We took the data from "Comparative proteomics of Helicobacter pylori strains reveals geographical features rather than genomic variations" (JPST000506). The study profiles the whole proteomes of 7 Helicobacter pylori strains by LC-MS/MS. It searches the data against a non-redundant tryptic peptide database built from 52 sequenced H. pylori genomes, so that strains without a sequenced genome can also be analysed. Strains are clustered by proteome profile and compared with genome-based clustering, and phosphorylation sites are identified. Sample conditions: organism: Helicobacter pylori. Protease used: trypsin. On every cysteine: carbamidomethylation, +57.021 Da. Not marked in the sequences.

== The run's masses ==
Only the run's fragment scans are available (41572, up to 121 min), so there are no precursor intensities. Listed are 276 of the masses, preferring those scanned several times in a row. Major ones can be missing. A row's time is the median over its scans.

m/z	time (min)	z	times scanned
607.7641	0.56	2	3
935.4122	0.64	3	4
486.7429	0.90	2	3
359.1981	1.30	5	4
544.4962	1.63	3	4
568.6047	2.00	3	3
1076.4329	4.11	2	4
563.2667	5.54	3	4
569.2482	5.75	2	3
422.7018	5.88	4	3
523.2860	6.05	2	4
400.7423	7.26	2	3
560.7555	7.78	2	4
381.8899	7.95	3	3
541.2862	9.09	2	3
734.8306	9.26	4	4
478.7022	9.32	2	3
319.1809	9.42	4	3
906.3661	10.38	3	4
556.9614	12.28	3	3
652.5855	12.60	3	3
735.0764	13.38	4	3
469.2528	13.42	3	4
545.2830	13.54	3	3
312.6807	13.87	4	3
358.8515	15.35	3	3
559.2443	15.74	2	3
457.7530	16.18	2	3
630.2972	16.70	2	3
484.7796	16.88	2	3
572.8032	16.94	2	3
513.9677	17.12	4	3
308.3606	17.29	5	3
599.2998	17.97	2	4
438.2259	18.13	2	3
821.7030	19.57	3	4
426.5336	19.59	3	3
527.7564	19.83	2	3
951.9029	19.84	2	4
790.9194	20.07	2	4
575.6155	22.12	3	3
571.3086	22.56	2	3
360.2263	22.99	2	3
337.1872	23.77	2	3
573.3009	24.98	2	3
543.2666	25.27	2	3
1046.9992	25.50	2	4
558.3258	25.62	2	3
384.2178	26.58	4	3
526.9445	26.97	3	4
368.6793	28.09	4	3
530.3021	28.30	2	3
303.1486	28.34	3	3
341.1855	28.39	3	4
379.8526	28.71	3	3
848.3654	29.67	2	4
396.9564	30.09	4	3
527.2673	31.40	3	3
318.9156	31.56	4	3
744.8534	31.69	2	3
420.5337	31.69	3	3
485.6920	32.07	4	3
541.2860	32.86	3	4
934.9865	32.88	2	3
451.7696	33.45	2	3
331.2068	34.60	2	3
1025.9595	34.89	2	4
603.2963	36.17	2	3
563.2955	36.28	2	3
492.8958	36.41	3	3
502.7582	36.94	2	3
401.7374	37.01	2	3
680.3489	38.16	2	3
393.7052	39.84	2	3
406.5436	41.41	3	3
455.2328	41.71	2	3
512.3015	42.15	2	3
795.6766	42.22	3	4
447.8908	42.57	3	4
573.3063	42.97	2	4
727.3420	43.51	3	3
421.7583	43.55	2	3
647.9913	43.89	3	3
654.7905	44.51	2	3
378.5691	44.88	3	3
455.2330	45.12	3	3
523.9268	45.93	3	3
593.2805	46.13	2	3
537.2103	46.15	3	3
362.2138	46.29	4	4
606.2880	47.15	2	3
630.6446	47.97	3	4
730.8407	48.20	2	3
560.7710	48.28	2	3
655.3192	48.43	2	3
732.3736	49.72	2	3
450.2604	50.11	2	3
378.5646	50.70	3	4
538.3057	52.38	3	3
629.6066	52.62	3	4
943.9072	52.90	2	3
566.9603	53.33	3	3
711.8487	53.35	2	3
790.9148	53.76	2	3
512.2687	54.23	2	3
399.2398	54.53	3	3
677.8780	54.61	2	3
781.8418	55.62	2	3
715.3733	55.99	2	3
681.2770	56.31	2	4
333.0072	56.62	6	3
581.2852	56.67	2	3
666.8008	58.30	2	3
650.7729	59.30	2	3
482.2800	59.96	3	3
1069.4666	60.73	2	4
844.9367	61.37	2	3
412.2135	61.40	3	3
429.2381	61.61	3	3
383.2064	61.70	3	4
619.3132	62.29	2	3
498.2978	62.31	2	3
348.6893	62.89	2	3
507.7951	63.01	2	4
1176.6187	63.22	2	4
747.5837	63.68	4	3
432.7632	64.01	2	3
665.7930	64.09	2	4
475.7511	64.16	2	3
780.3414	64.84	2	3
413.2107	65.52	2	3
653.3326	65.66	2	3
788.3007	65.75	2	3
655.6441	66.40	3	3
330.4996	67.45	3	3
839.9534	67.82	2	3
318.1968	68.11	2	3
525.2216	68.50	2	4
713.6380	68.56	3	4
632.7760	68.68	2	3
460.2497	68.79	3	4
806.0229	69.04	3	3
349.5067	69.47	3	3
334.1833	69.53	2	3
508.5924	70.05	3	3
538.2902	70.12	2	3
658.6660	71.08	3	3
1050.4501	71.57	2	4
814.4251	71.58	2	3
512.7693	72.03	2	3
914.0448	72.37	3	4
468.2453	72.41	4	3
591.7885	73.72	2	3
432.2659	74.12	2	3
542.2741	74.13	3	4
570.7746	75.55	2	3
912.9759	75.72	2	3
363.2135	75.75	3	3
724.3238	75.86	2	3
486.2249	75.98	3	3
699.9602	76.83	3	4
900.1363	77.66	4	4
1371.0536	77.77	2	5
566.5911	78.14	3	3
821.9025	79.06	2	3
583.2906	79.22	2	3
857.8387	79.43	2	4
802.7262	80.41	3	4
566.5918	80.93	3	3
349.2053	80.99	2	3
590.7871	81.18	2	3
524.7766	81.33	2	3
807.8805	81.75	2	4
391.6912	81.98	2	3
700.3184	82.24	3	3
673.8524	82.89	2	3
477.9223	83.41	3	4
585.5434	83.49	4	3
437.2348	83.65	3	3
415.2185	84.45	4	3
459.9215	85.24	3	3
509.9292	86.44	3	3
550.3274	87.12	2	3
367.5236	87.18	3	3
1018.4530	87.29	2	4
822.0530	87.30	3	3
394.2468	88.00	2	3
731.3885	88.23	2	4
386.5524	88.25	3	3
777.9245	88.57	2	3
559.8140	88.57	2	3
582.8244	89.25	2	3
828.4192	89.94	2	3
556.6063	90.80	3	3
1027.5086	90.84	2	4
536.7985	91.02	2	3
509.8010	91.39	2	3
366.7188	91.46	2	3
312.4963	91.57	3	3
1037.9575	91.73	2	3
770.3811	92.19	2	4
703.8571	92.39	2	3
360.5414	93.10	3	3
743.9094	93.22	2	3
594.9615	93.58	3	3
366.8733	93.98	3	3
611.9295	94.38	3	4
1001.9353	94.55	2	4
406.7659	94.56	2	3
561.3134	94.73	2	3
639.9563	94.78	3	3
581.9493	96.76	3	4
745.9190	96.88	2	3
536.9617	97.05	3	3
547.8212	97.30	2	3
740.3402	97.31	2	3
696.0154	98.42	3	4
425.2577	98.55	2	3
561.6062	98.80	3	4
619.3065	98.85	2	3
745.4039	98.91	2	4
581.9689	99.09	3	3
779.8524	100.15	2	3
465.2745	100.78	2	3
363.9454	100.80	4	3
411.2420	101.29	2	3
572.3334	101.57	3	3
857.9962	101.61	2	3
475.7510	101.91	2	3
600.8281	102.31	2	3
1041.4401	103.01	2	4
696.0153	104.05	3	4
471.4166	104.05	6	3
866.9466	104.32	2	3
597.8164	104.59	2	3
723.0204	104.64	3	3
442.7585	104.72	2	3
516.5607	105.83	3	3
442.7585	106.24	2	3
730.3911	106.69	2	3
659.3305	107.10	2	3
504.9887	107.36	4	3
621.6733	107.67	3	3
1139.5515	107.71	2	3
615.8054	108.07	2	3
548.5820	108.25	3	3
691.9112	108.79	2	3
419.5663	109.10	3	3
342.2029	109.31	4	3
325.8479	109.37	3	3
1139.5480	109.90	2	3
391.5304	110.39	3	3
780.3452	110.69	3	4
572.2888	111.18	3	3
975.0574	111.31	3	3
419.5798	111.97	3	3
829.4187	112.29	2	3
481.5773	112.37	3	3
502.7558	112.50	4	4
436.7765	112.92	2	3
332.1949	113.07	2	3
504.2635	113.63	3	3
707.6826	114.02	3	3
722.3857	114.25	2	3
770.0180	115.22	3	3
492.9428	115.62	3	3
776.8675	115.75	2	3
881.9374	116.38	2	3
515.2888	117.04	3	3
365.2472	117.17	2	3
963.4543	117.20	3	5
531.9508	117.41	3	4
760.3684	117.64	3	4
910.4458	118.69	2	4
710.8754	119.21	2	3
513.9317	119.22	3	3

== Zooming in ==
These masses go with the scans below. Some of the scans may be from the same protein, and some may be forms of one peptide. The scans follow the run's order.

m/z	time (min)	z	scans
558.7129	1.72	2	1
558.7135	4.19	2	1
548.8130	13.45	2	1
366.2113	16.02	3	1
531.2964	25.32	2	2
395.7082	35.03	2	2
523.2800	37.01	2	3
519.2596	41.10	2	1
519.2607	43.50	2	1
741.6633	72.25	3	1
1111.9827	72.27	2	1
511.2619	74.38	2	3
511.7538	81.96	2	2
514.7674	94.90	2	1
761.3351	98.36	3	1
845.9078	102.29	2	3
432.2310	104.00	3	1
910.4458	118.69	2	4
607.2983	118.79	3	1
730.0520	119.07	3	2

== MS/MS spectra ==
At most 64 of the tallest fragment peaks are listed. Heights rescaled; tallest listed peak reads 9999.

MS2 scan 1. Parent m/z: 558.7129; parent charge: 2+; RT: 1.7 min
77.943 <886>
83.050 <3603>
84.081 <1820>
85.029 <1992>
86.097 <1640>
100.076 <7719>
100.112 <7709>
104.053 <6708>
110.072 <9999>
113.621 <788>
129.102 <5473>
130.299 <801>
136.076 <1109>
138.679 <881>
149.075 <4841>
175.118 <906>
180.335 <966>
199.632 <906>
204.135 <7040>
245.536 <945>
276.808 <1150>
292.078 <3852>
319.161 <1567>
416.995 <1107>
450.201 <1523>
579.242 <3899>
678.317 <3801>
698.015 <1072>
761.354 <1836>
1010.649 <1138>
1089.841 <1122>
What it could be:
- MCM[+15.9949]VEMDGK (0.98)
From: NADH dehydrogenase (B0X69_08510, A0A4Y4WQZ7)
Peak identities: 84.081 -> K-NH3 immonium; 104.053 -> M immonium; 129.102 -> y1-H2O; 204.135 -> y2; 292.078 -> b2; 319.161 -> y3; 450.201 -> y4; 579.242 -> y5; 678.317 -> y6; 761.354 -> y7-CH4SO

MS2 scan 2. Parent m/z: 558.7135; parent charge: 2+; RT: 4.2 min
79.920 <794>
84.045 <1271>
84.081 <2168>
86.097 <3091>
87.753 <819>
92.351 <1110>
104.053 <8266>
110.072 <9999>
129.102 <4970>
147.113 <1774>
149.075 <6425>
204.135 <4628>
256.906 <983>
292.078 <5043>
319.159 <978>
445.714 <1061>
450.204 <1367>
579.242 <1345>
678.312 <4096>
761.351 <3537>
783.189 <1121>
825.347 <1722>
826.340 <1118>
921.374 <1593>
Same precursor as scan 1, but 2 min later. Shared peaks include that scan's b2, y2, y3, y4, y5 and y6.
What it could be:
- MCM[+15.9949]VEMDGK (0.99)
From: NADH dehydrogenase (B0X69_08510, A0A4Y4WQZ7)
Peak identities: 84.045 -> E-H2O immonium; 84.081 -> K-NH3 immonium; 104.053 -> M immonium; 129.102 -> y1-H2O; 147.113 -> y1; 204.135 -> y2; 292.078 -> b2; 319.159 -> y3; 450.204 -> y4; 579.242 -> y5; 678.312 -> y6; 761.351 -> y7-CH4SO; 825.347 -> y7; 921.374 -> y8-CH4SO

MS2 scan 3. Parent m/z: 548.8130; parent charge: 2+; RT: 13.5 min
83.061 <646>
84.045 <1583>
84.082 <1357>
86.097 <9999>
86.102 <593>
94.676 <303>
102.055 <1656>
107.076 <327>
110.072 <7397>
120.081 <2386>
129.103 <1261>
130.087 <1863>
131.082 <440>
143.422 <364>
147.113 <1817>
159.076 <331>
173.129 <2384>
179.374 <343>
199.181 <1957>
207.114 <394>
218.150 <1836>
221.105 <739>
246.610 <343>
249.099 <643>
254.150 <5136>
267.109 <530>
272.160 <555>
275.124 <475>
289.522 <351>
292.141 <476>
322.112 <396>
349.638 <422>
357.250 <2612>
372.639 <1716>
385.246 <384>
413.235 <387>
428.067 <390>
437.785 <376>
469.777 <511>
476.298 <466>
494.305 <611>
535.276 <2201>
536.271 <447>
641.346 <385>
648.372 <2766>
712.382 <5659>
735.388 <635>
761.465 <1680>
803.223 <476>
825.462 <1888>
What it could be:
- ASLIAM[+15.9949]HPIK (0.99)
From: NADH dehydrogenase (B0X69_08510, A0A4Y4WQZ7)
Peak identities: 84.082 -> K-NH3 immonium; 86.097 -> L/I immonium; 110.072 -> H immonium; 129.103 -> y1-H2O; 130.087 -> y1-NH3; 131.082 -> a2; 147.113 -> y1; 159.076 -> b2; 254.150 -> b3-H2O; 272.160 -> b3; 357.250 -> y3; 385.246 -> b4; 413.235 -> y7++; 469.777 -> y8++; 476.298 -> y4-H2O; 494.305 -> y4; 641.346 -> y5; 712.382 -> y6; 761.465 -> y7-CH4SO; 825.462 -> y7

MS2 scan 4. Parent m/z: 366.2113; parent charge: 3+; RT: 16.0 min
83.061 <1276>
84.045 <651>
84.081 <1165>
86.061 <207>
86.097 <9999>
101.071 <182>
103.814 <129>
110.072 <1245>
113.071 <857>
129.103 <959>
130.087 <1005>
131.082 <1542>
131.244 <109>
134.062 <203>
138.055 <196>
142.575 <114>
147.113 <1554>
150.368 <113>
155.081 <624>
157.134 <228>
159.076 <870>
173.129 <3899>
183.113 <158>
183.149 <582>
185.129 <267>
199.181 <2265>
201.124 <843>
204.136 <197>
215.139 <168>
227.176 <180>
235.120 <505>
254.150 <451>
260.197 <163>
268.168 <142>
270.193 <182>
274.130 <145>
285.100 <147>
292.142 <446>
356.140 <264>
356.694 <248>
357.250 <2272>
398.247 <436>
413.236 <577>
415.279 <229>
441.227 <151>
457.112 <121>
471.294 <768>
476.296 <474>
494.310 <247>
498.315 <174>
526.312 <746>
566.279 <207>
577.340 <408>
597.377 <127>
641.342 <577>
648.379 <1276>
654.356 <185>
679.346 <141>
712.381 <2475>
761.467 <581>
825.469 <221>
Same neutral mass as scan 3, in a different charge state, but 3 min later. Recurring here: scan 3's b2, y1, y3, y4, y5, y6, y7 and y7++.
What it could be:
- ASLIAM[+15.9949]HPIK (0.99)
From: NADH dehydrogenase (B0X69_08510, A0A4Y4WQZ7)
Peak identities: 84.081 -> K-NH3 immonium; 86.097 -> L/I immonium; 110.072 -> H immonium; 129.103 -> y1-H2O; 130.087 -> y1-NH3; 131.082 -> a2; 147.113 -> y1; 157.134 -> int(IA-CO); 159.076 -> b2; 173.129 -> int(SL-CO); 183.113 -> int(SL-H2O); 185.129 -> int(IA); 199.181 -> int(LI-CO); 201.124 -> int(SL); 227.176 -> int(LI); 235.120 -> int(HP); 254.150 -> b3-H2O; 260.197 -> y2; 285.100 -> int(M[+15.9949]H); 356.140 -> int(AM[+15.9949]H); 356.694 -> y6++; 357.250 -> y3; 413.236 -> y7++; 476.296 -> y4-H2O; 494.310 -> y4; 641.342 -> y5; 648.379 -> y6-CH4SO; 712.381 -> y6; 761.467 -> y7-CH4SO; 825.469 -> y7

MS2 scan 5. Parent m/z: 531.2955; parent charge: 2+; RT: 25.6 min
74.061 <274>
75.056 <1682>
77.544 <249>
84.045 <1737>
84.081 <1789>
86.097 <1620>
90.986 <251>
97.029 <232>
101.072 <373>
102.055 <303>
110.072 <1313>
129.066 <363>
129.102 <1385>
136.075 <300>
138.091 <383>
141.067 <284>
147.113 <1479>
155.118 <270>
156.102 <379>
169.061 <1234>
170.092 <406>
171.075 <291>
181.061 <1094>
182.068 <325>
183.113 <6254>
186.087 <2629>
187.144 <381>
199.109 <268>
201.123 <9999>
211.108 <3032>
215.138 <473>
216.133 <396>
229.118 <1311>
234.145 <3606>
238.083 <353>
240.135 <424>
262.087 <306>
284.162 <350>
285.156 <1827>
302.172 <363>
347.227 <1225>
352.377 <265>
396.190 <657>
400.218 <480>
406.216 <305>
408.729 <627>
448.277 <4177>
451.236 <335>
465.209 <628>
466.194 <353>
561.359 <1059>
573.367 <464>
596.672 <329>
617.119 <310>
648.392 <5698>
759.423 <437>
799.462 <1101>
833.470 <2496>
What it could be:
- EVGQSITLSK (0.99)
From: a variant or close relative of NADH dehydrogenase (B0X69_08510, A0A4Y4WQZ7)
Peak identities: 74.061 -> T immonium; 84.045 -> E-H2O immonium; 84.081 -> K-NH3 immonium; 86.097 -> L/I immonium; 101.072 -> Q immonium; 102.055 -> a1; 129.102 -> y1-H2O; 147.113 -> y1; 186.087 -> int(GQ); 187.144 -> int(IT-CO); 201.123 -> a2; 211.108 -> b2-H2O; 215.138 -> int(IT); 216.133 -> y2-H2O; 229.118 -> b2; 234.145 -> y2; 284.162 -> int(SIT-H2O); 285.156 -> int(VGQ); 302.172 -> int(SIT); 347.227 -> y3; 396.190 -> b4-H2O; 408.729 -> y8-NH3++; 448.277 -> y4; 561.359 -> y5; 648.392 -> y6; 759.423 -> y7-NH3; 833.470 -> y8

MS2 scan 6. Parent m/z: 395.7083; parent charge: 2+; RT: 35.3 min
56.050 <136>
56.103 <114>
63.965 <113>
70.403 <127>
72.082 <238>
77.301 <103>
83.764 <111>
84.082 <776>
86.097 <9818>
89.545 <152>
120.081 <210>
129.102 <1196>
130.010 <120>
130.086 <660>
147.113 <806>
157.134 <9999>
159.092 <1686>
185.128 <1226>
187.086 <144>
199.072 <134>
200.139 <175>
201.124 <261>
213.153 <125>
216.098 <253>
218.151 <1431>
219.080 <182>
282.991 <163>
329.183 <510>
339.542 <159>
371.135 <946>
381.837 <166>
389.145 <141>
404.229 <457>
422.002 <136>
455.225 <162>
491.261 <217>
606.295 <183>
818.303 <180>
What it could be:
- ALDSWAK (0.99)
From: NADH dehydrogenase (B0X69_08510, A0A4Y4WQZ7)
Peak identities: 84.082 -> K-NH3 immonium; 86.097 -> L/I immonium; 129.102 -> y1-H2O; 130.086 -> y1-NH3; 147.113 -> y1; 157.134 -> a2; 159.092 -> W immonium; 185.128 -> b2; 200.139 -> y2-H2O; 201.124 -> y2-NH3; 218.151 -> y2; 371.135 -> int(DSW-H2O); 389.145 -> int(DSW); 404.229 -> y3; 491.261 -> y4

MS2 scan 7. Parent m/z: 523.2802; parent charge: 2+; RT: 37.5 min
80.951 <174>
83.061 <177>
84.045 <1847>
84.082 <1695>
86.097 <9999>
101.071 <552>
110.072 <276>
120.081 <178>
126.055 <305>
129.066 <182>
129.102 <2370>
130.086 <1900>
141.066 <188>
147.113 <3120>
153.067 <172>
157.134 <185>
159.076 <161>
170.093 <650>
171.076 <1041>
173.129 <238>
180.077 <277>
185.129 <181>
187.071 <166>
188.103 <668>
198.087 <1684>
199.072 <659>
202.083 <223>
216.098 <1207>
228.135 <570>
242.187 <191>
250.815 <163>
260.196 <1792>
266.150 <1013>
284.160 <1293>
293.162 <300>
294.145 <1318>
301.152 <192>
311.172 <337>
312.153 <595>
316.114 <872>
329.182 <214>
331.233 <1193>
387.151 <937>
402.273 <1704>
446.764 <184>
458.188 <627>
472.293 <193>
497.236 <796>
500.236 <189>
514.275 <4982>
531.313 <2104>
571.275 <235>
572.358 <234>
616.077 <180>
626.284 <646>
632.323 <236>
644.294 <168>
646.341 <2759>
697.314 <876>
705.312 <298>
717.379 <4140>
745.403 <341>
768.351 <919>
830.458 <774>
What it could be:
- QSIADEAALK (0.99)
From: a variant or close relative of NADH dehydrogenase (B0X69_08510, A0A4Y4WQZ7)
Peak identities: 84.045 -> E-H2O immonium; 84.082 -> K-NH3 immonium; 86.097 -> L/I immonium; 101.071 -> a1; 129.102 -> y1-H2O; 130.086 -> y1-NH3; 147.113 -> y1; 157.134 -> int(IA-CO); 159.076 -> int(AD-CO); 185.129 -> int(IA); 187.071 -> int(AD); 188.103 -> a2; 198.087 -> b2-H2O; 199.072 -> b2-NH3; 216.098 -> b2; 242.187 -> y2-H2O; 260.196 -> y2; 311.172 -> b3-H2O; 312.153 -> b3-NH3; 316.114 -> int(ADE); 329.182 -> b3; 331.233 -> y3; 387.151 -> int(ADEA); 402.273 -> y4; 497.236 -> b5-H2O; 514.275 -> p-H2O++; 531.313 -> y5; 626.284 -> b6-H2O; 644.294 -> b6; 646.341 -> y6; 697.314 -> b7-H2O; 717.379 -> y7; 768.351 -> b8-H2O; 830.458 -> y8

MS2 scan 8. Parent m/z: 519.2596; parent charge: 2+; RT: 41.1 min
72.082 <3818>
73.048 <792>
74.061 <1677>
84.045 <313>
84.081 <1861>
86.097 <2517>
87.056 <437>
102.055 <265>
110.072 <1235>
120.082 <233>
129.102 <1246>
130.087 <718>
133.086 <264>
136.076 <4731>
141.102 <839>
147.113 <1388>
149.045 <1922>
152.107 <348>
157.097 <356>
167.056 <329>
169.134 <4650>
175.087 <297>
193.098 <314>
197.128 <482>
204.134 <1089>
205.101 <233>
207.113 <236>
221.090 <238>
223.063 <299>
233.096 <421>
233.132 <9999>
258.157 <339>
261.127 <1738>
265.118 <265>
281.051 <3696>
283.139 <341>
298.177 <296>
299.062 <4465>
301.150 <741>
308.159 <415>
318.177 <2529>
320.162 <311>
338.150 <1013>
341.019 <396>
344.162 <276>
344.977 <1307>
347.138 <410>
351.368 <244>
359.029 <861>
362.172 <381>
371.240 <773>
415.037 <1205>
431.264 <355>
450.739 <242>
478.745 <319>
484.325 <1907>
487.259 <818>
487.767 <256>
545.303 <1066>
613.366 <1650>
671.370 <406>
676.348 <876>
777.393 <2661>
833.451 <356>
What it could be:
- M[+15.9949]ITMNINGK (0.99)
From: NADH dehydrogenase (B0X69_08510, A0A4Y4WQZ7)
Peak identities: 74.061 -> T immonium; 84.081 -> K-NH3 immonium; 86.097 -> L/I immonium; 87.056 -> N immonium; 129.102 -> y1-H2O; 130.087 -> y1-NH3; 147.113 -> y1; 197.128 -> b2-CH4SO; 204.134 -> y2; 233.132 -> a2; 261.127 -> b2; 298.177 -> b3-CH4SO; 301.150 -> y3-NH3; 318.177 -> y3; 344.162 -> b3-H2O; 347.138 -> int(TMN); 362.172 -> b3; 431.264 -> y4; 487.259 -> p-CH4SO++; 545.303 -> y5; 676.348 -> y6; 777.393 -> y7

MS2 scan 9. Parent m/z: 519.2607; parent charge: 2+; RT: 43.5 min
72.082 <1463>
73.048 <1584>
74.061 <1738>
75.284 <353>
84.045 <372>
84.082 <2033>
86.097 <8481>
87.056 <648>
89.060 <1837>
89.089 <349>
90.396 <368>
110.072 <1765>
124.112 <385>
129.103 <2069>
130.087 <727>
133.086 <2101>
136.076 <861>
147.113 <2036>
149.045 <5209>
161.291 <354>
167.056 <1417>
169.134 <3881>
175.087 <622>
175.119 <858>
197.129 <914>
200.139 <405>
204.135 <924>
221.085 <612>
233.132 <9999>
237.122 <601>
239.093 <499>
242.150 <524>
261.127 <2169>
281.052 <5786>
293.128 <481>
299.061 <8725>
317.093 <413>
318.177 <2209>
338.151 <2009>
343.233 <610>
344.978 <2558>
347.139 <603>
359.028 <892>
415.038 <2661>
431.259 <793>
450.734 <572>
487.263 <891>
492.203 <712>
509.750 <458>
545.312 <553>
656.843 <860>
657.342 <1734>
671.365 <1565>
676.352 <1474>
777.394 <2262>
The same precursor as scan 8, but 2 min later. The peaks in common include scan 8's b2, y1, y2, y3, y4, y6 and y7.
What it could be:
- M[+15.9949]ITMNINGK (0.99)
From: NADH dehydrogenase (B0X69_08510, A0A4Y4WQZ7)
Peak identities: 74.061 -> T immonium; 84.082 -> K-NH3 immonium; 86.097 -> L/I immonium; 87.056 -> N immonium; 129.103 -> y1-H2O; 130.087 -> y1-NH3; 147.113 -> y1; 197.129 -> b2-CH4SO; 204.135 -> y2; 233.132 -> a2; 261.127 -> b2; 318.177 -> y3; 347.139 -> int(TMN); 431.259 -> y4; 487.263 -> p-CH4SO++; 676.352 -> y6; 777.394 -> y7

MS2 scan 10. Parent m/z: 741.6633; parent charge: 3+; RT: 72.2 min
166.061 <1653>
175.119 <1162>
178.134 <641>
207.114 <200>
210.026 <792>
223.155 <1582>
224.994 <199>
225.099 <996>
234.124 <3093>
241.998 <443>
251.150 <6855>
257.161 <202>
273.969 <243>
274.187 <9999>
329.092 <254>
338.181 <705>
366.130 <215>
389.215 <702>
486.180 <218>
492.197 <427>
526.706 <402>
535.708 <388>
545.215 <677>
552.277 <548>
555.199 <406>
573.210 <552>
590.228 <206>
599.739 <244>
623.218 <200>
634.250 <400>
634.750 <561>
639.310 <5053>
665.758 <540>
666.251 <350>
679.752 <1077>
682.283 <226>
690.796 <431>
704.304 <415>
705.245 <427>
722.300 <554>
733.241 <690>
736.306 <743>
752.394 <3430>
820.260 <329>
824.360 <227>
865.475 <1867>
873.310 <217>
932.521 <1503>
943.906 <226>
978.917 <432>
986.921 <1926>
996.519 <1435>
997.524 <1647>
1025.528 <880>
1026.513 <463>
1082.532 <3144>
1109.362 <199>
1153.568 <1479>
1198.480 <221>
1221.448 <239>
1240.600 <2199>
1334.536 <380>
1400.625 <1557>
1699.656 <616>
What it could be:
- IHSTCSHCSAGCLISYDVR (0.99)
From: NADH dehydrogenase (B0X69_08510, A0A4Y4WQZ7)
Peak identities: 175.119 -> y1; 223.155 -> a2; 225.099 -> int(HS); 251.150 -> b2; 257.161 -> y2-NH3; 274.187 -> y2; 338.181 -> b3; 366.130 -> int(SYD); 389.215 -> y3; 486.180 -> int(HSTC); 492.197 -> b8++; 526.706 -> b9-H2O++; 535.708 -> b9++; 552.277 -> y4; 599.739 -> b11++; 639.310 -> y5; 679.752 -> b12++; 736.306 -> b13++; 752.394 -> y6; 865.475 -> y7; 986.921 -> y17++; 1082.532 -> y9; 1153.568 -> y10; 1198.480 -> b11; 1240.600 -> y11; 1400.625 -> y12

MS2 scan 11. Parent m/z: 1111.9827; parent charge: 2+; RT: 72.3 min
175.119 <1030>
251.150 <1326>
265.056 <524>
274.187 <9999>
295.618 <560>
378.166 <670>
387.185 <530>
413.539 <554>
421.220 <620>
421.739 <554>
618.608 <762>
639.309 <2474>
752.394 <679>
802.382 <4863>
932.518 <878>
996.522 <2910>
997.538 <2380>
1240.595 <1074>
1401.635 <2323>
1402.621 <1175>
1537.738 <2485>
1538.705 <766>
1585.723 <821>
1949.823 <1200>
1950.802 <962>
The same neutral mass as scan 10, at another charge and at about the same time. Recurring here: that scan's b2, y1, y2, y5, y6 and y11.
What it could be:
- IHSTCSHCSAGCLISYDVR (0.90)
From: NADH dehydrogenase (B0X69_08510, A0A4Y4WQZ7)
Peak identities: 175.119 -> y1; 251.150 -> b2; 274.187 -> y2; 378.166 -> int(YDV); 421.220 -> b4-H2O; 639.309 -> y5; 752.394 -> y6; 1240.595 -> y11

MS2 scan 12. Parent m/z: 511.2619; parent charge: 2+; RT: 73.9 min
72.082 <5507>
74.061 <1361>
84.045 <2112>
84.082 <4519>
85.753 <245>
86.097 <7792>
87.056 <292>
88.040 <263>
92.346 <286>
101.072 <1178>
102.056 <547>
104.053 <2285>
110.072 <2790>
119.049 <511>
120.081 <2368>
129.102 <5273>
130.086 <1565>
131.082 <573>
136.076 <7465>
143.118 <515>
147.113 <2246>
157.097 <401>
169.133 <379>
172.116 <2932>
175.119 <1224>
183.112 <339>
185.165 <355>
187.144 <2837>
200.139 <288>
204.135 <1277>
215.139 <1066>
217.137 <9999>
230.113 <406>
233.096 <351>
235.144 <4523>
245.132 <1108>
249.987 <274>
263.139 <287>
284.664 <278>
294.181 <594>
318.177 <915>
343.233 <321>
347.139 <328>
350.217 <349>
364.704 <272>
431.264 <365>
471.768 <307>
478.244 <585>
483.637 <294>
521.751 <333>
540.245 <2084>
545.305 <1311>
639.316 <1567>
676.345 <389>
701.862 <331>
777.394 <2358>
Against scan 8, the neutral mass is about 16.00 Da lighter. Shared peaks include that scan's y1, y2, y3, y4, y5, y6 and y7. Shifted by that mass: scan 8's b2 to 245.132.
What it could be:
- MITMNINGK (0.99)
From: NADH dehydrogenase (B0X69_08510, A0A4Y4WQZ7)
Peak identities: 74.061 -> T immonium; 84.082 -> K-NH3 immonium; 86.097 -> L/I immonium; 87.056 -> N immonium; 104.053 -> M immonium; 129.102 -> y1-H2O; 130.086 -> y1-NH3; 147.113 -> y1; 204.135 -> y2; 217.137 -> a2; 245.132 -> b2; 318.177 -> y3; 347.139 -> int(TMN); 431.264 -> y4; 545.305 -> y5; 676.345 -> y6; 777.394 -> y7

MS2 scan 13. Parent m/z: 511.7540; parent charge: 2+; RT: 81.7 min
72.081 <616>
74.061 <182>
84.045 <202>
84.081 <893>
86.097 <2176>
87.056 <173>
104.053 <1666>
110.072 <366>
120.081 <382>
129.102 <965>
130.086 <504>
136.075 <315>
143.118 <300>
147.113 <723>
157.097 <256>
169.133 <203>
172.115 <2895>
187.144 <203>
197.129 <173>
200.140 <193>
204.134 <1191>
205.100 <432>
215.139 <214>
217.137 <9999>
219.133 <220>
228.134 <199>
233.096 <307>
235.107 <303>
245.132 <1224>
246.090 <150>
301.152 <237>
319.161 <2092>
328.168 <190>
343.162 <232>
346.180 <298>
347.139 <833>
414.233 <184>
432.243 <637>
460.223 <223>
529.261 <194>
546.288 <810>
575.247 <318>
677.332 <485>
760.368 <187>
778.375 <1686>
Relative to scan 12, this peptide measures about 0.98 Da heavier. The peaks in common include that scan's b2, y1 and y2. Shifted by that mass: that scan's y3 to 319.161, y4 to 432.243, y5 to 546.288, y6 to 677.332, y7 to 778.375.
What it could be:
- MITMNIN[+0.9840]GK (0.99)
From: NADH dehydrogenase (B0X69_08510, A0A4Y4WQZ7)
Peak identities: 74.061 -> T immonium; 84.081 -> K-NH3 immonium; 86.097 -> L/I immonium; 87.056 -> N immonium; 104.053 -> M immonium; 129.102 -> y1-H2O; 130.086 -> y1-NH3; 147.113 -> y1; 187.144 -> int(IT-CO); 197.129 -> int(IT-H2O); 200.140 -> int(NI-CO); 204.134 -> y2; 205.100 -> int(TM-CO); 215.139 -> int(IT); 217.137 -> a2; 228.134 -> int(NI); 233.096 -> int(TM); 245.132 -> b2; 246.090 -> int(MN); 301.152 -> y3-H2O; 319.161 -> y3; 328.168 -> b3-H2O; 343.162 -> int(NIN[+0.9840]); 346.180 -> b3; 347.139 -> int(TMN); 414.233 -> y4-H2O; 432.243 -> y4; 460.223 -> int(ITMN); 529.261 -> y5-NH3; 546.288 -> y5; 677.332 -> y6; 760.368 -> y7-H2O; 778.375 -> y7

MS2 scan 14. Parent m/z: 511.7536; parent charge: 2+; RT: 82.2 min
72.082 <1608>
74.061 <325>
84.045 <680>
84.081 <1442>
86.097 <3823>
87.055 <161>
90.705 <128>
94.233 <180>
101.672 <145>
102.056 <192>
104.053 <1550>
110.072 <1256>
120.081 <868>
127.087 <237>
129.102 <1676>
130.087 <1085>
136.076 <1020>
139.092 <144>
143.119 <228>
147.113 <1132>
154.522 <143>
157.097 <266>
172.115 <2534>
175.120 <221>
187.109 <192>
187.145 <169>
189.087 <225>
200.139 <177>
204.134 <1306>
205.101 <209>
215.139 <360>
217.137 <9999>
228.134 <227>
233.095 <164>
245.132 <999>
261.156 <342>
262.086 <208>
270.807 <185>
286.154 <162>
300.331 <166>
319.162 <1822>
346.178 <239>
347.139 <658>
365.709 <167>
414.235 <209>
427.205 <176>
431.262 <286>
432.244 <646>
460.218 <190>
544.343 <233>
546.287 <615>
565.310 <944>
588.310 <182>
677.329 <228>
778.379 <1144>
Same precursor as scan 13. Recurring here: scan 13's b3, y1, y2, y3, y4, y5, y6 and y7.
What it could be:
- MITMNIN[+0.9840]GK (0.99)
From: NADH dehydrogenase (B0X69_08510, A0A4Y4WQZ7)
Peak identities: 74.061 -> T immonium; 84.081 -> K-NH3 immonium; 86.097 -> L/I immonium; 87.055 -> N immonium; 104.053 -> M immonium; 129.102 -> y1-H2O; 130.087 -> y1-NH3; 147.113 -> y1; 187.109 -> y2-NH3; 187.145 -> int(IT-CO); 200.139 -> int(NI-CO); 204.134 -> y2; 205.101 -> int(TM-CO); 215.139 -> int(IT); 217.137 -> a2; 228.134 -> int(NI); 233.095 -> int(TM); 245.132 -> b2; 319.162 -> y3; 346.178 -> b3; 347.139 -> int(TMN); 414.235 -> y4-H2O; 432.244 -> y4; 546.287 -> y5; 677.329 -> y6; 778.379 -> y7

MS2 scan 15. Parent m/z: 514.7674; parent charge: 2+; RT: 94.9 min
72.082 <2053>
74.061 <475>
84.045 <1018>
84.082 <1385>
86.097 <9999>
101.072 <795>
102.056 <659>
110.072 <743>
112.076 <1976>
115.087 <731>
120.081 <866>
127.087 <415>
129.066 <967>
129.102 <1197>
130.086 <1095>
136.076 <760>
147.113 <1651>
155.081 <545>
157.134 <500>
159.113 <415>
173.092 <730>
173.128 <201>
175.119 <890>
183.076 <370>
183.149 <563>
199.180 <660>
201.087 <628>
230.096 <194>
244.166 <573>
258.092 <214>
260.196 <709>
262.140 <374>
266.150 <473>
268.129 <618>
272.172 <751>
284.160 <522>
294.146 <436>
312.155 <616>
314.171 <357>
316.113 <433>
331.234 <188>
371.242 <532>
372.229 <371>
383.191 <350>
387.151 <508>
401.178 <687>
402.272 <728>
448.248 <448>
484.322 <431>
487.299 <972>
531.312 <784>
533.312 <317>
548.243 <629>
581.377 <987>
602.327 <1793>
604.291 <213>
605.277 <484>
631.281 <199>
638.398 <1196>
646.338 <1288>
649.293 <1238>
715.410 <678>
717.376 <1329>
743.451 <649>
Against scan 7, this peptide measures about 17.03 Da lighter. The peaks in common include that scan's y1, y2, y3, y4, y5, y6 and y7. Shifted by that mass: scan 7's b3 to 312.155.
What it could be:
- [-17.0265]-QSIADEAALK (0.99)
From: a variant or close relative of NADH dehydrogenase (B0X69_08510, A0A4Y4WQZ7)
Peak identities: 84.045 -> a1; 84.082 -> K-NH3 immonium; 86.097 -> L/I immonium; 101.072 -> Q immonium; 102.056 -> E immonium; 129.102 -> y1-H2O; 130.086 -> y1-NH3; 147.113 -> y1; 260.196 -> y2; 284.160 -> a3; 294.146 -> b3-H2O; 312.155 -> b3; 316.113 -> int(ADE); 331.234 -> y3; 383.191 -> b4; 387.151 -> int(ADEA); 402.272 -> y4; 531.312 -> y5; 646.338 -> y6; 717.376 -> y7

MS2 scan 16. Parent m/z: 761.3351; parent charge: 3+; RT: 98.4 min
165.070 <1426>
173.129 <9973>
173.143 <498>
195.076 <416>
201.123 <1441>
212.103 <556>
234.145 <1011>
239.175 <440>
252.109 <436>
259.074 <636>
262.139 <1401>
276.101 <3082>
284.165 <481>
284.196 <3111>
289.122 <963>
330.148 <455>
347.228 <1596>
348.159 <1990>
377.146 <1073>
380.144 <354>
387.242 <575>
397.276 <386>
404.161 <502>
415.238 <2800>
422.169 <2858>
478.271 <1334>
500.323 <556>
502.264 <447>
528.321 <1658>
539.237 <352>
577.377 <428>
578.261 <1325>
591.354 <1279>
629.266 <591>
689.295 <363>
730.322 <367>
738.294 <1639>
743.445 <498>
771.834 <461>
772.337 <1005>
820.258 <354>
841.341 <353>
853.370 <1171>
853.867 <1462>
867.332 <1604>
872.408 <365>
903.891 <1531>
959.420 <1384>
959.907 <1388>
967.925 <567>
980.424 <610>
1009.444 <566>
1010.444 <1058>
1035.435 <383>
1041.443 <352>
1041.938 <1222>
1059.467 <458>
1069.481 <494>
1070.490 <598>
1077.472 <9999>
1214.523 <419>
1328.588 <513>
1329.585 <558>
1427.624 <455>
What it could be:
- SIM[+15.9949]QTYDVNHPLECGVCDK (0.99)
From: NADH dehydrogenase (B0X69_08510, A0A4Y4WQZ7)
Peak identities: 173.129 -> a2; 201.123 -> b2; 252.109 -> int(NH); 262.139 -> y2; 276.101 -> int(M[+15.9949]Q); 330.148 -> b3-H2O; 348.159 -> b3; 377.146 -> int(M[+15.9949]QT); 380.144 -> int(TYD); 404.161 -> y3-H2O; 422.169 -> y3; 539.237 -> y9++; 578.261 -> y5; 738.294 -> y6; 771.834 -> y13++; 853.370 -> y14++; 853.867 -> y14++ isotope; 867.332 -> y7; 903.891 -> y15++; 959.420 -> y16-NH3++; 967.925 -> y16++; 980.424 -> y8; 1009.444 -> y17-CH4SO++; 1041.443 -> y17++; 1059.467 -> y9-H2O; 1077.472 -> y9; 1214.523 -> y10; 1328.588 -> y11; 1329.585 -> y11 isotope; 1427.624 -> y12

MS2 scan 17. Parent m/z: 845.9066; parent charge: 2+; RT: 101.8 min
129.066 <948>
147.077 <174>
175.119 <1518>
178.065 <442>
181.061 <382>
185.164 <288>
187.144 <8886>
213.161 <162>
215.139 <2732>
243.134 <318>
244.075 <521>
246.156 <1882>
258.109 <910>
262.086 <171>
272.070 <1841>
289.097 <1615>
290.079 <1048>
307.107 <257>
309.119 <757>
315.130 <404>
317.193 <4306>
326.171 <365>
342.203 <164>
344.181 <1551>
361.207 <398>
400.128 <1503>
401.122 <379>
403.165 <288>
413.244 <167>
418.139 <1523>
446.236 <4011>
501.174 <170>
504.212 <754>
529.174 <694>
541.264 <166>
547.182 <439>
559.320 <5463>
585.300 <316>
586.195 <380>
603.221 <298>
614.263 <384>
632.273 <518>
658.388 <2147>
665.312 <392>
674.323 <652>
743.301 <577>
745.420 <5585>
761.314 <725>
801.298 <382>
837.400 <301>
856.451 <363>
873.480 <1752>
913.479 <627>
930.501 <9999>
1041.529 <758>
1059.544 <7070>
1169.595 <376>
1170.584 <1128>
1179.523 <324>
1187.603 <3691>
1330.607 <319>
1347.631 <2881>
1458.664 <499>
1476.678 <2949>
What it could be:
- TIECQEGQSVLEAAR (0.99)
From: NADH dehydrogenase (B0X69_08510, A0A4Y4WQZ7)
Peak identities: 175.119 -> y1; 185.164 -> int(VL-CO); 187.144 -> a2; 213.161 -> int(VL); 215.139 -> b2; 243.134 -> int(IE); 246.156 -> y2; 258.109 -> int(QE); 262.086 -> int(EC-CO); 272.070 -> int(EC-H2O); 289.097 -> int(CQ); 290.079 -> int(EC); 315.130 -> int(QEG); 317.193 -> y3; 326.171 -> b3-H2O; 342.203 -> int(VLE); 344.181 -> b3; 400.128 -> int(ECQ-H2O); 403.165 -> int(IEC); 418.139 -> int(ECQ); 446.236 -> y4; 504.212 -> b4; 547.182 -> int(ECQE); 559.320 -> y5; 585.300 -> y11-H2O++; 614.263 -> b5-H2O; 632.273 -> b5; 658.388 -> y6; 665.312 -> y12-H2O++; 674.323 -> y12++; 743.301 -> b6-H2O; 745.420 -> y7; 761.314 -> b6; 837.400 -> p-NH3++; 856.451 -> y8-NH3; 873.480 -> y8; 913.479 -> y9-NH3; 930.501 -> y9; 1041.529 -> y10-H2O; 1059.544 -> y10; 1169.595 -> y11-H2O; 1170.584 -> y11-NH3; 1187.603 -> y11; 1330.607 -> y12-NH3; 1347.631 -> y12; 1458.664 -> y13-H2O; 1476.678 -> y13

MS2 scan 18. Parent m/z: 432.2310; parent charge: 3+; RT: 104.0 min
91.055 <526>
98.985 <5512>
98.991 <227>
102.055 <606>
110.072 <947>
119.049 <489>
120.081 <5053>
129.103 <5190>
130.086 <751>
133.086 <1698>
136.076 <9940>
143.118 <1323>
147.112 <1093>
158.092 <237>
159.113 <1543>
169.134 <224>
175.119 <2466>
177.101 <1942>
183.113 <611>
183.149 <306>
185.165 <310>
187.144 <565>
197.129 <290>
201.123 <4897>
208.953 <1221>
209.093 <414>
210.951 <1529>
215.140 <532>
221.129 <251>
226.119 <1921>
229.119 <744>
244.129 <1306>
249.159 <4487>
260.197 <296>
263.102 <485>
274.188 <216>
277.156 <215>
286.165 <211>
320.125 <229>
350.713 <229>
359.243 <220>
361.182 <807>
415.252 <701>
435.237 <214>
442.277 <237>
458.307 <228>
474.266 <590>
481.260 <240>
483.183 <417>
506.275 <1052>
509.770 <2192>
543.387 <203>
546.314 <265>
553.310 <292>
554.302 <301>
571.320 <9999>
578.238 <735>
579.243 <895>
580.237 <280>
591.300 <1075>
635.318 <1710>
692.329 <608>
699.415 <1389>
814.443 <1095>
What it could be:
- LYGFDKPIGER (0.99)
From: Microcin C ABC transporter permease YejB (F7209_05310, A0ABD6HSP0)
Peak identities: 102.055 -> E immonium; 120.081 -> F immonium; 136.076 -> Y immonium; 158.092 -> y1-NH3; 175.119 -> y1; 244.129 -> int(DK); 249.159 -> a2; 263.102 -> int(FD); 277.156 -> b2; 286.165 -> y5++; 320.125 -> int(GFD); 361.182 -> y3; 474.266 -> y4; 481.260 -> y8++; 509.770 -> y9++; 553.310 -> y5-H2O; 571.320 -> y5; 591.300 -> y10++; 699.415 -> y6; 814.443 -> y7

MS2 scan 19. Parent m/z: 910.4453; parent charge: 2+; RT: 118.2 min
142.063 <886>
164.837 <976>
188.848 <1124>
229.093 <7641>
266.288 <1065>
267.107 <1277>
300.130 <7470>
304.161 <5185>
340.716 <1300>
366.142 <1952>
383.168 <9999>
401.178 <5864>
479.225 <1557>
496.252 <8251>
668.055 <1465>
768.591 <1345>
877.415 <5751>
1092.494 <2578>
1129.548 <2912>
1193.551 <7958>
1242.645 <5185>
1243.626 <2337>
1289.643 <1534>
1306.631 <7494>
What it could be:
- NNATILTNTPTLM[+15.9949]DER (0.99)
From: NADH dehydrogenase (B0X69_08510, A0A4Y4WQZ7)
Peak identities: 229.093 -> b2; 300.130 -> b3; 304.161 -> y2; 383.168 -> b4-H2O; 401.178 -> b4; 496.252 -> b5-H2O; 877.415 -> y7; 1092.494 -> y9; 1129.548 -> y10-CH4SO; 1193.551 -> y10; 1306.631 -> y11

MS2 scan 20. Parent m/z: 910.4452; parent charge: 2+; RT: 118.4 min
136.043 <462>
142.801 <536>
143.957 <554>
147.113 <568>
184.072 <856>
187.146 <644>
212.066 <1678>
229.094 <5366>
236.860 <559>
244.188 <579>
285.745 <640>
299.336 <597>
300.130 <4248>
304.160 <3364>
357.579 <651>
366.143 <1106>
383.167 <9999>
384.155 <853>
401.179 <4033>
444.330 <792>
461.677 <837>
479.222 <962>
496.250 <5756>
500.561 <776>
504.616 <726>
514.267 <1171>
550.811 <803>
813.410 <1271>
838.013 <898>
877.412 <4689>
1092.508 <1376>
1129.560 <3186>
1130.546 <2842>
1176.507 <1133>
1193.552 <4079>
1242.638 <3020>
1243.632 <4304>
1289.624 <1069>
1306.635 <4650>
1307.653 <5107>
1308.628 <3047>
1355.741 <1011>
The same precursor as scan 19 and at about the same time. The peaks in common include that scan's b2, b3, b4, y2, y7, y9, y10 and y11.
What it could be:
- NNATILTNTPTLM[+15.9949]DER (0.99)
From: NADH dehydrogenase (B0X69_08510, A0A4Y4WQZ7)
Peak identities: 212.066 -> b2-NH3; 229.094 -> b2; 300.130 -> b3; 304.160 -> y2; 383.167 -> b4-H2O; 384.155 -> b4-NH3; 401.179 -> b4; 496.250 -> b5-H2O; 514.267 -> b5; 813.410 -> y7-CH4SO; 877.412 -> y7; 1092.508 -> y9; 1129.560 -> y10-CH4SO; 1193.552 -> y10; 1242.638 -> y11-CH4SO; 1243.632 -> y11-CH4SO isotope; 1306.635 -> y11

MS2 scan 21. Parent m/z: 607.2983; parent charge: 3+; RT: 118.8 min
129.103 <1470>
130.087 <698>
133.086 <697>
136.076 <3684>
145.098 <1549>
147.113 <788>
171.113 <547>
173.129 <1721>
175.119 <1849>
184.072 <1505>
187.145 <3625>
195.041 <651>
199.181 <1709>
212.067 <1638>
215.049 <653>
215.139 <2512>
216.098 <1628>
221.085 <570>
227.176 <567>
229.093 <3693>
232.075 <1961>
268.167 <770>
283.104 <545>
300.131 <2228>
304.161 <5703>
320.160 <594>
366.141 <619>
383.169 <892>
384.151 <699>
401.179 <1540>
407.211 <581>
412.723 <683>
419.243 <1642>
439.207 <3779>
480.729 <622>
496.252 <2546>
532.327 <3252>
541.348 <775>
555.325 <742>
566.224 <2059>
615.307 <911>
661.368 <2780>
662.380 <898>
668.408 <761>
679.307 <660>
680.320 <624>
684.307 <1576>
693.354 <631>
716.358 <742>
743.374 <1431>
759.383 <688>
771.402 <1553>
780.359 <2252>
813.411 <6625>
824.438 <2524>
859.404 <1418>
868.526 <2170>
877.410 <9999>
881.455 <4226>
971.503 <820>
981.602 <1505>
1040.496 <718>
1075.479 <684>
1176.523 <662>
Same neutral mass as scan 20, at another charge and at about the same time. Shared peaks include that scan's b2, b3, b4, y2 and y7.
What it could be:
- NNATILTNTPTLM[+15.9949]DER (0.99)
From: NADH dehydrogenase (B0X69_08510, A0A4Y4WQZ7)
Peak identities: 175.119 -> y1; 187.145 -> int(TI-CO); 199.181 -> int(IL-CO); 212.067 -> b2-NH3; 215.139 -> int(TI); 216.098 -> int(TN); 227.176 -> int(IL); 229.093 -> b2; 283.104 -> b3-NH3; 300.131 -> b3; 304.161 -> y2; 383.169 -> b4-H2O; 384.151 -> b4-NH3; 401.179 -> b4; 407.211 -> y7-CH4SO++; 439.207 -> y7++; 480.729 -> y8-H2O++; 496.252 -> b5-H2O; 566.224 -> y4; 615.307 -> y5-CH4SO; 679.307 -> y5; 716.358 -> y6-CH4SO; 780.359 -> y6; 813.411 -> y7-CH4SO; 859.404 -> y7-H2O; 877.410 -> y7; 1075.479 -> y9-NH3; 1176.523 -> y10-NH3

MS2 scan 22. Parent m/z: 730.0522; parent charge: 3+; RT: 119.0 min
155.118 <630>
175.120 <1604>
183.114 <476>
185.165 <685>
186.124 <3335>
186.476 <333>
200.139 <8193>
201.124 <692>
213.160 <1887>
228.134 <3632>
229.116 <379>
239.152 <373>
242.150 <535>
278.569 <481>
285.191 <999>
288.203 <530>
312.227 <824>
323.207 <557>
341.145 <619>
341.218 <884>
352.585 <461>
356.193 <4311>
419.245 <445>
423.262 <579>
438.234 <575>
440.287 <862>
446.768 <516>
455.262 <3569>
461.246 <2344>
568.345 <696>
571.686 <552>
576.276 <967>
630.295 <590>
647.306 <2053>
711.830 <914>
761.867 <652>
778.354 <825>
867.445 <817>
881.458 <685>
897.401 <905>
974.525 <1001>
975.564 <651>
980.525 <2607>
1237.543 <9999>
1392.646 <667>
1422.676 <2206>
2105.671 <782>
What it could be:
- NIQVLVVGKPNESYADTNAR (0.99)
From: Putative pre-16S rRNA nuclease (ruvX, A0AAE7TSC0)
Peak identities: 175.120 -> y1; 185.165 -> int(VL-CO); 186.124 -> int(GK); 200.139 -> a2; 213.160 -> int(VL); 228.134 -> b2; 242.150 -> int(IQ); 285.191 -> int(VGK); 312.227 -> int(VLV); 341.145 -> int(PNE); 341.218 -> int(IQV); 356.193 -> b3; 438.234 -> b4-NH3; 440.287 -> int(QVLV); 455.262 -> b4; 461.246 -> y4; 568.345 -> b5; 576.276 -> y5; 647.306 -> y6; 711.830 -> y13++; 867.445 -> y16++; 897.401 -> y8; 1237.543 -> y11

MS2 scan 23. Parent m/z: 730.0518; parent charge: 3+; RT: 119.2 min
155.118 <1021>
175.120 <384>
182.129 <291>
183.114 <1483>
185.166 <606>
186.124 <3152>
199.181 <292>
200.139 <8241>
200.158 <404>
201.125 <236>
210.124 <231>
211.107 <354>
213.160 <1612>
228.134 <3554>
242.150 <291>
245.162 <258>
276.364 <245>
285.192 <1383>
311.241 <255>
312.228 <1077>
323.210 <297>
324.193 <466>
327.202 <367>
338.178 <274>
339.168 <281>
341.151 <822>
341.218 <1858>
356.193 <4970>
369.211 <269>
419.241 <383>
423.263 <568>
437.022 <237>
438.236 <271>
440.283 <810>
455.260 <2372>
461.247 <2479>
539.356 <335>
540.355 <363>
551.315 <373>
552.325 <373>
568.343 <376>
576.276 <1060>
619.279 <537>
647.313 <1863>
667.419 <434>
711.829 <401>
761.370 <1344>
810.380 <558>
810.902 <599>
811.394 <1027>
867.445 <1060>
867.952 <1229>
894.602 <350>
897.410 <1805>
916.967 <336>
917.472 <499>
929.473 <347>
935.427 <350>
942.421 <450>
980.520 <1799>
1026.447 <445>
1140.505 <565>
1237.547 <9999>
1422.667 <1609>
Same precursor as scan 22 and at about the same time. The peaks in common include that scan's y1, y4, y5, y6, y8, y11, y13++ and y16++.
What it could be:
- NIQVLVVGKPNESYADTNAR (0.99)
From: Putative pre-16S rRNA nuclease (ruvX, A0AAE7TSC0)
Peak identities: 175.120 -> y1; 185.166 -> int(VL-CO); 186.124 -> int(GK); 200.139 -> a2; 210.124 -> b2-H2O; 211.107 -> b2-NH3; 213.160 -> int(VL); 228.134 -> b2; 242.150 -> int(IQ); 285.192 -> int(VGK); 312.228 -> int(VLV); 338.178 -> b3-H2O; 339.168 -> b3-NH3; 341.218 -> int(IQV); 356.193 -> b3; 438.236 -> b4-NH3; 455.260 -> b4; 461.247 -> y4; 540.355 -> a5; 551.315 -> b5-NH3; 568.343 -> b5; 576.276 -> y5; 619.279 -> y11++; 647.313 -> y6; 667.419 -> b6; 711.829 -> y13++; 761.370 -> y14++; 810.380 -> y7; 810.902 -> y15++; 867.445 -> y16++; 867.952 -> y16++ isotope; 897.410 -> y8; 916.967 -> y17++; 917.472 -> y17++ isotope; 1026.447 -> y9; 1140.505 -> y10; 1237.547 -> y11; 1422.667 -> y13

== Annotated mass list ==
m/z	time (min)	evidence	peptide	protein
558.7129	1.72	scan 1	MCM[+15.9949]VEMDGK	NADH dehydrogenase (A0A4Y4WQZ7)
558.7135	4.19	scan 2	MCM[+15.9949]VEMDGK	NADH dehydrogenase (A0A4Y4WQZ7)
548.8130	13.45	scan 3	ASLIAM[+15.9949]HPIK	NADH dehydrogenase (A0A4Y4WQZ7)
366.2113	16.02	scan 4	ASLIAM[+15.9949]HPIK	NADH dehydrogenase (A0A4Y4WQZ7)
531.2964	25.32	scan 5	EVGQSITLSK	a variant or close relative of NADH dehydrogenase (A0A4Y4WQZ7)
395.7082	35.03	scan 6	ALDSWAK	NADH dehydrogenase (A0A4Y4WQZ7)
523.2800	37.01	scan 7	QSIADEAALK	a variant or close relative of NADH dehydrogenase (A0A4Y4WQZ7)
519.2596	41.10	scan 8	M[+15.9949]ITMNINGK	NADH dehydrogenase (A0A4Y4WQZ7)
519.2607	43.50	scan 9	M[+15.9949]ITMNINGK	NADH dehydrogenase (A0A4Y4WQZ7)
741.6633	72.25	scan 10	IHSTCSHCSAGCLISYDVR	NADH dehydrogenase (A0A4Y4WQZ7)
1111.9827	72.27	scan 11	IHSTCSHCSAGCLISYDVR	NADH dehydrogenase (A0A4Y4WQZ7)
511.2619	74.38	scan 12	MITMNINGK	NADH dehydrogenase (A0A4Y4WQZ7)
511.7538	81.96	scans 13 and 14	MITMNIN[+0.9840]GK	NADH dehydrogenase (A0A4Y4WQZ7)
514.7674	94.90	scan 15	[-17.0265]-QSIADEAALK	a variant or close relative of NADH dehydrogenase (A0A4Y4WQZ7)
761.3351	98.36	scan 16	SIM[+15.9949]QTYDVNHPLECGVCDK	NADH dehydrogenase (A0A4Y4WQZ7)
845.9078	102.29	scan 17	TIECQEGQSVLEAAR	NADH dehydrogenase (A0A4Y4WQZ7)
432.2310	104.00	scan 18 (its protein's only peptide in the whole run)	LYGFDKPIGER	Microcin C ABC transporter permease YejB (A0ABD6HSP0) (rests on one peptide)
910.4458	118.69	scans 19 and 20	NNATILTNTPTLM[+15.9949]DER	NADH dehydrogenase (A0A4Y4WQZ7)
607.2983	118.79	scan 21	NNATILTNTPTLM[+15.9949]DER	NADH dehydrogenase (A0A4Y4WQZ7)
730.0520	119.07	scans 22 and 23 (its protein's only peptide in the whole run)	NIQVLVVGKPNESYADTNAR	ruvX (rests on one peptide)

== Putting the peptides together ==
- Scans 1, 2, 3, 4, 5, 6, 7, 8, 9, 10, 11, 12, 13, 14, 15, 16, 17, 19, 20 and 21: 10 peptides of NADH dehydrogenase (B0X69_08510, A0A4Y4WQZ7) or of its close relatives.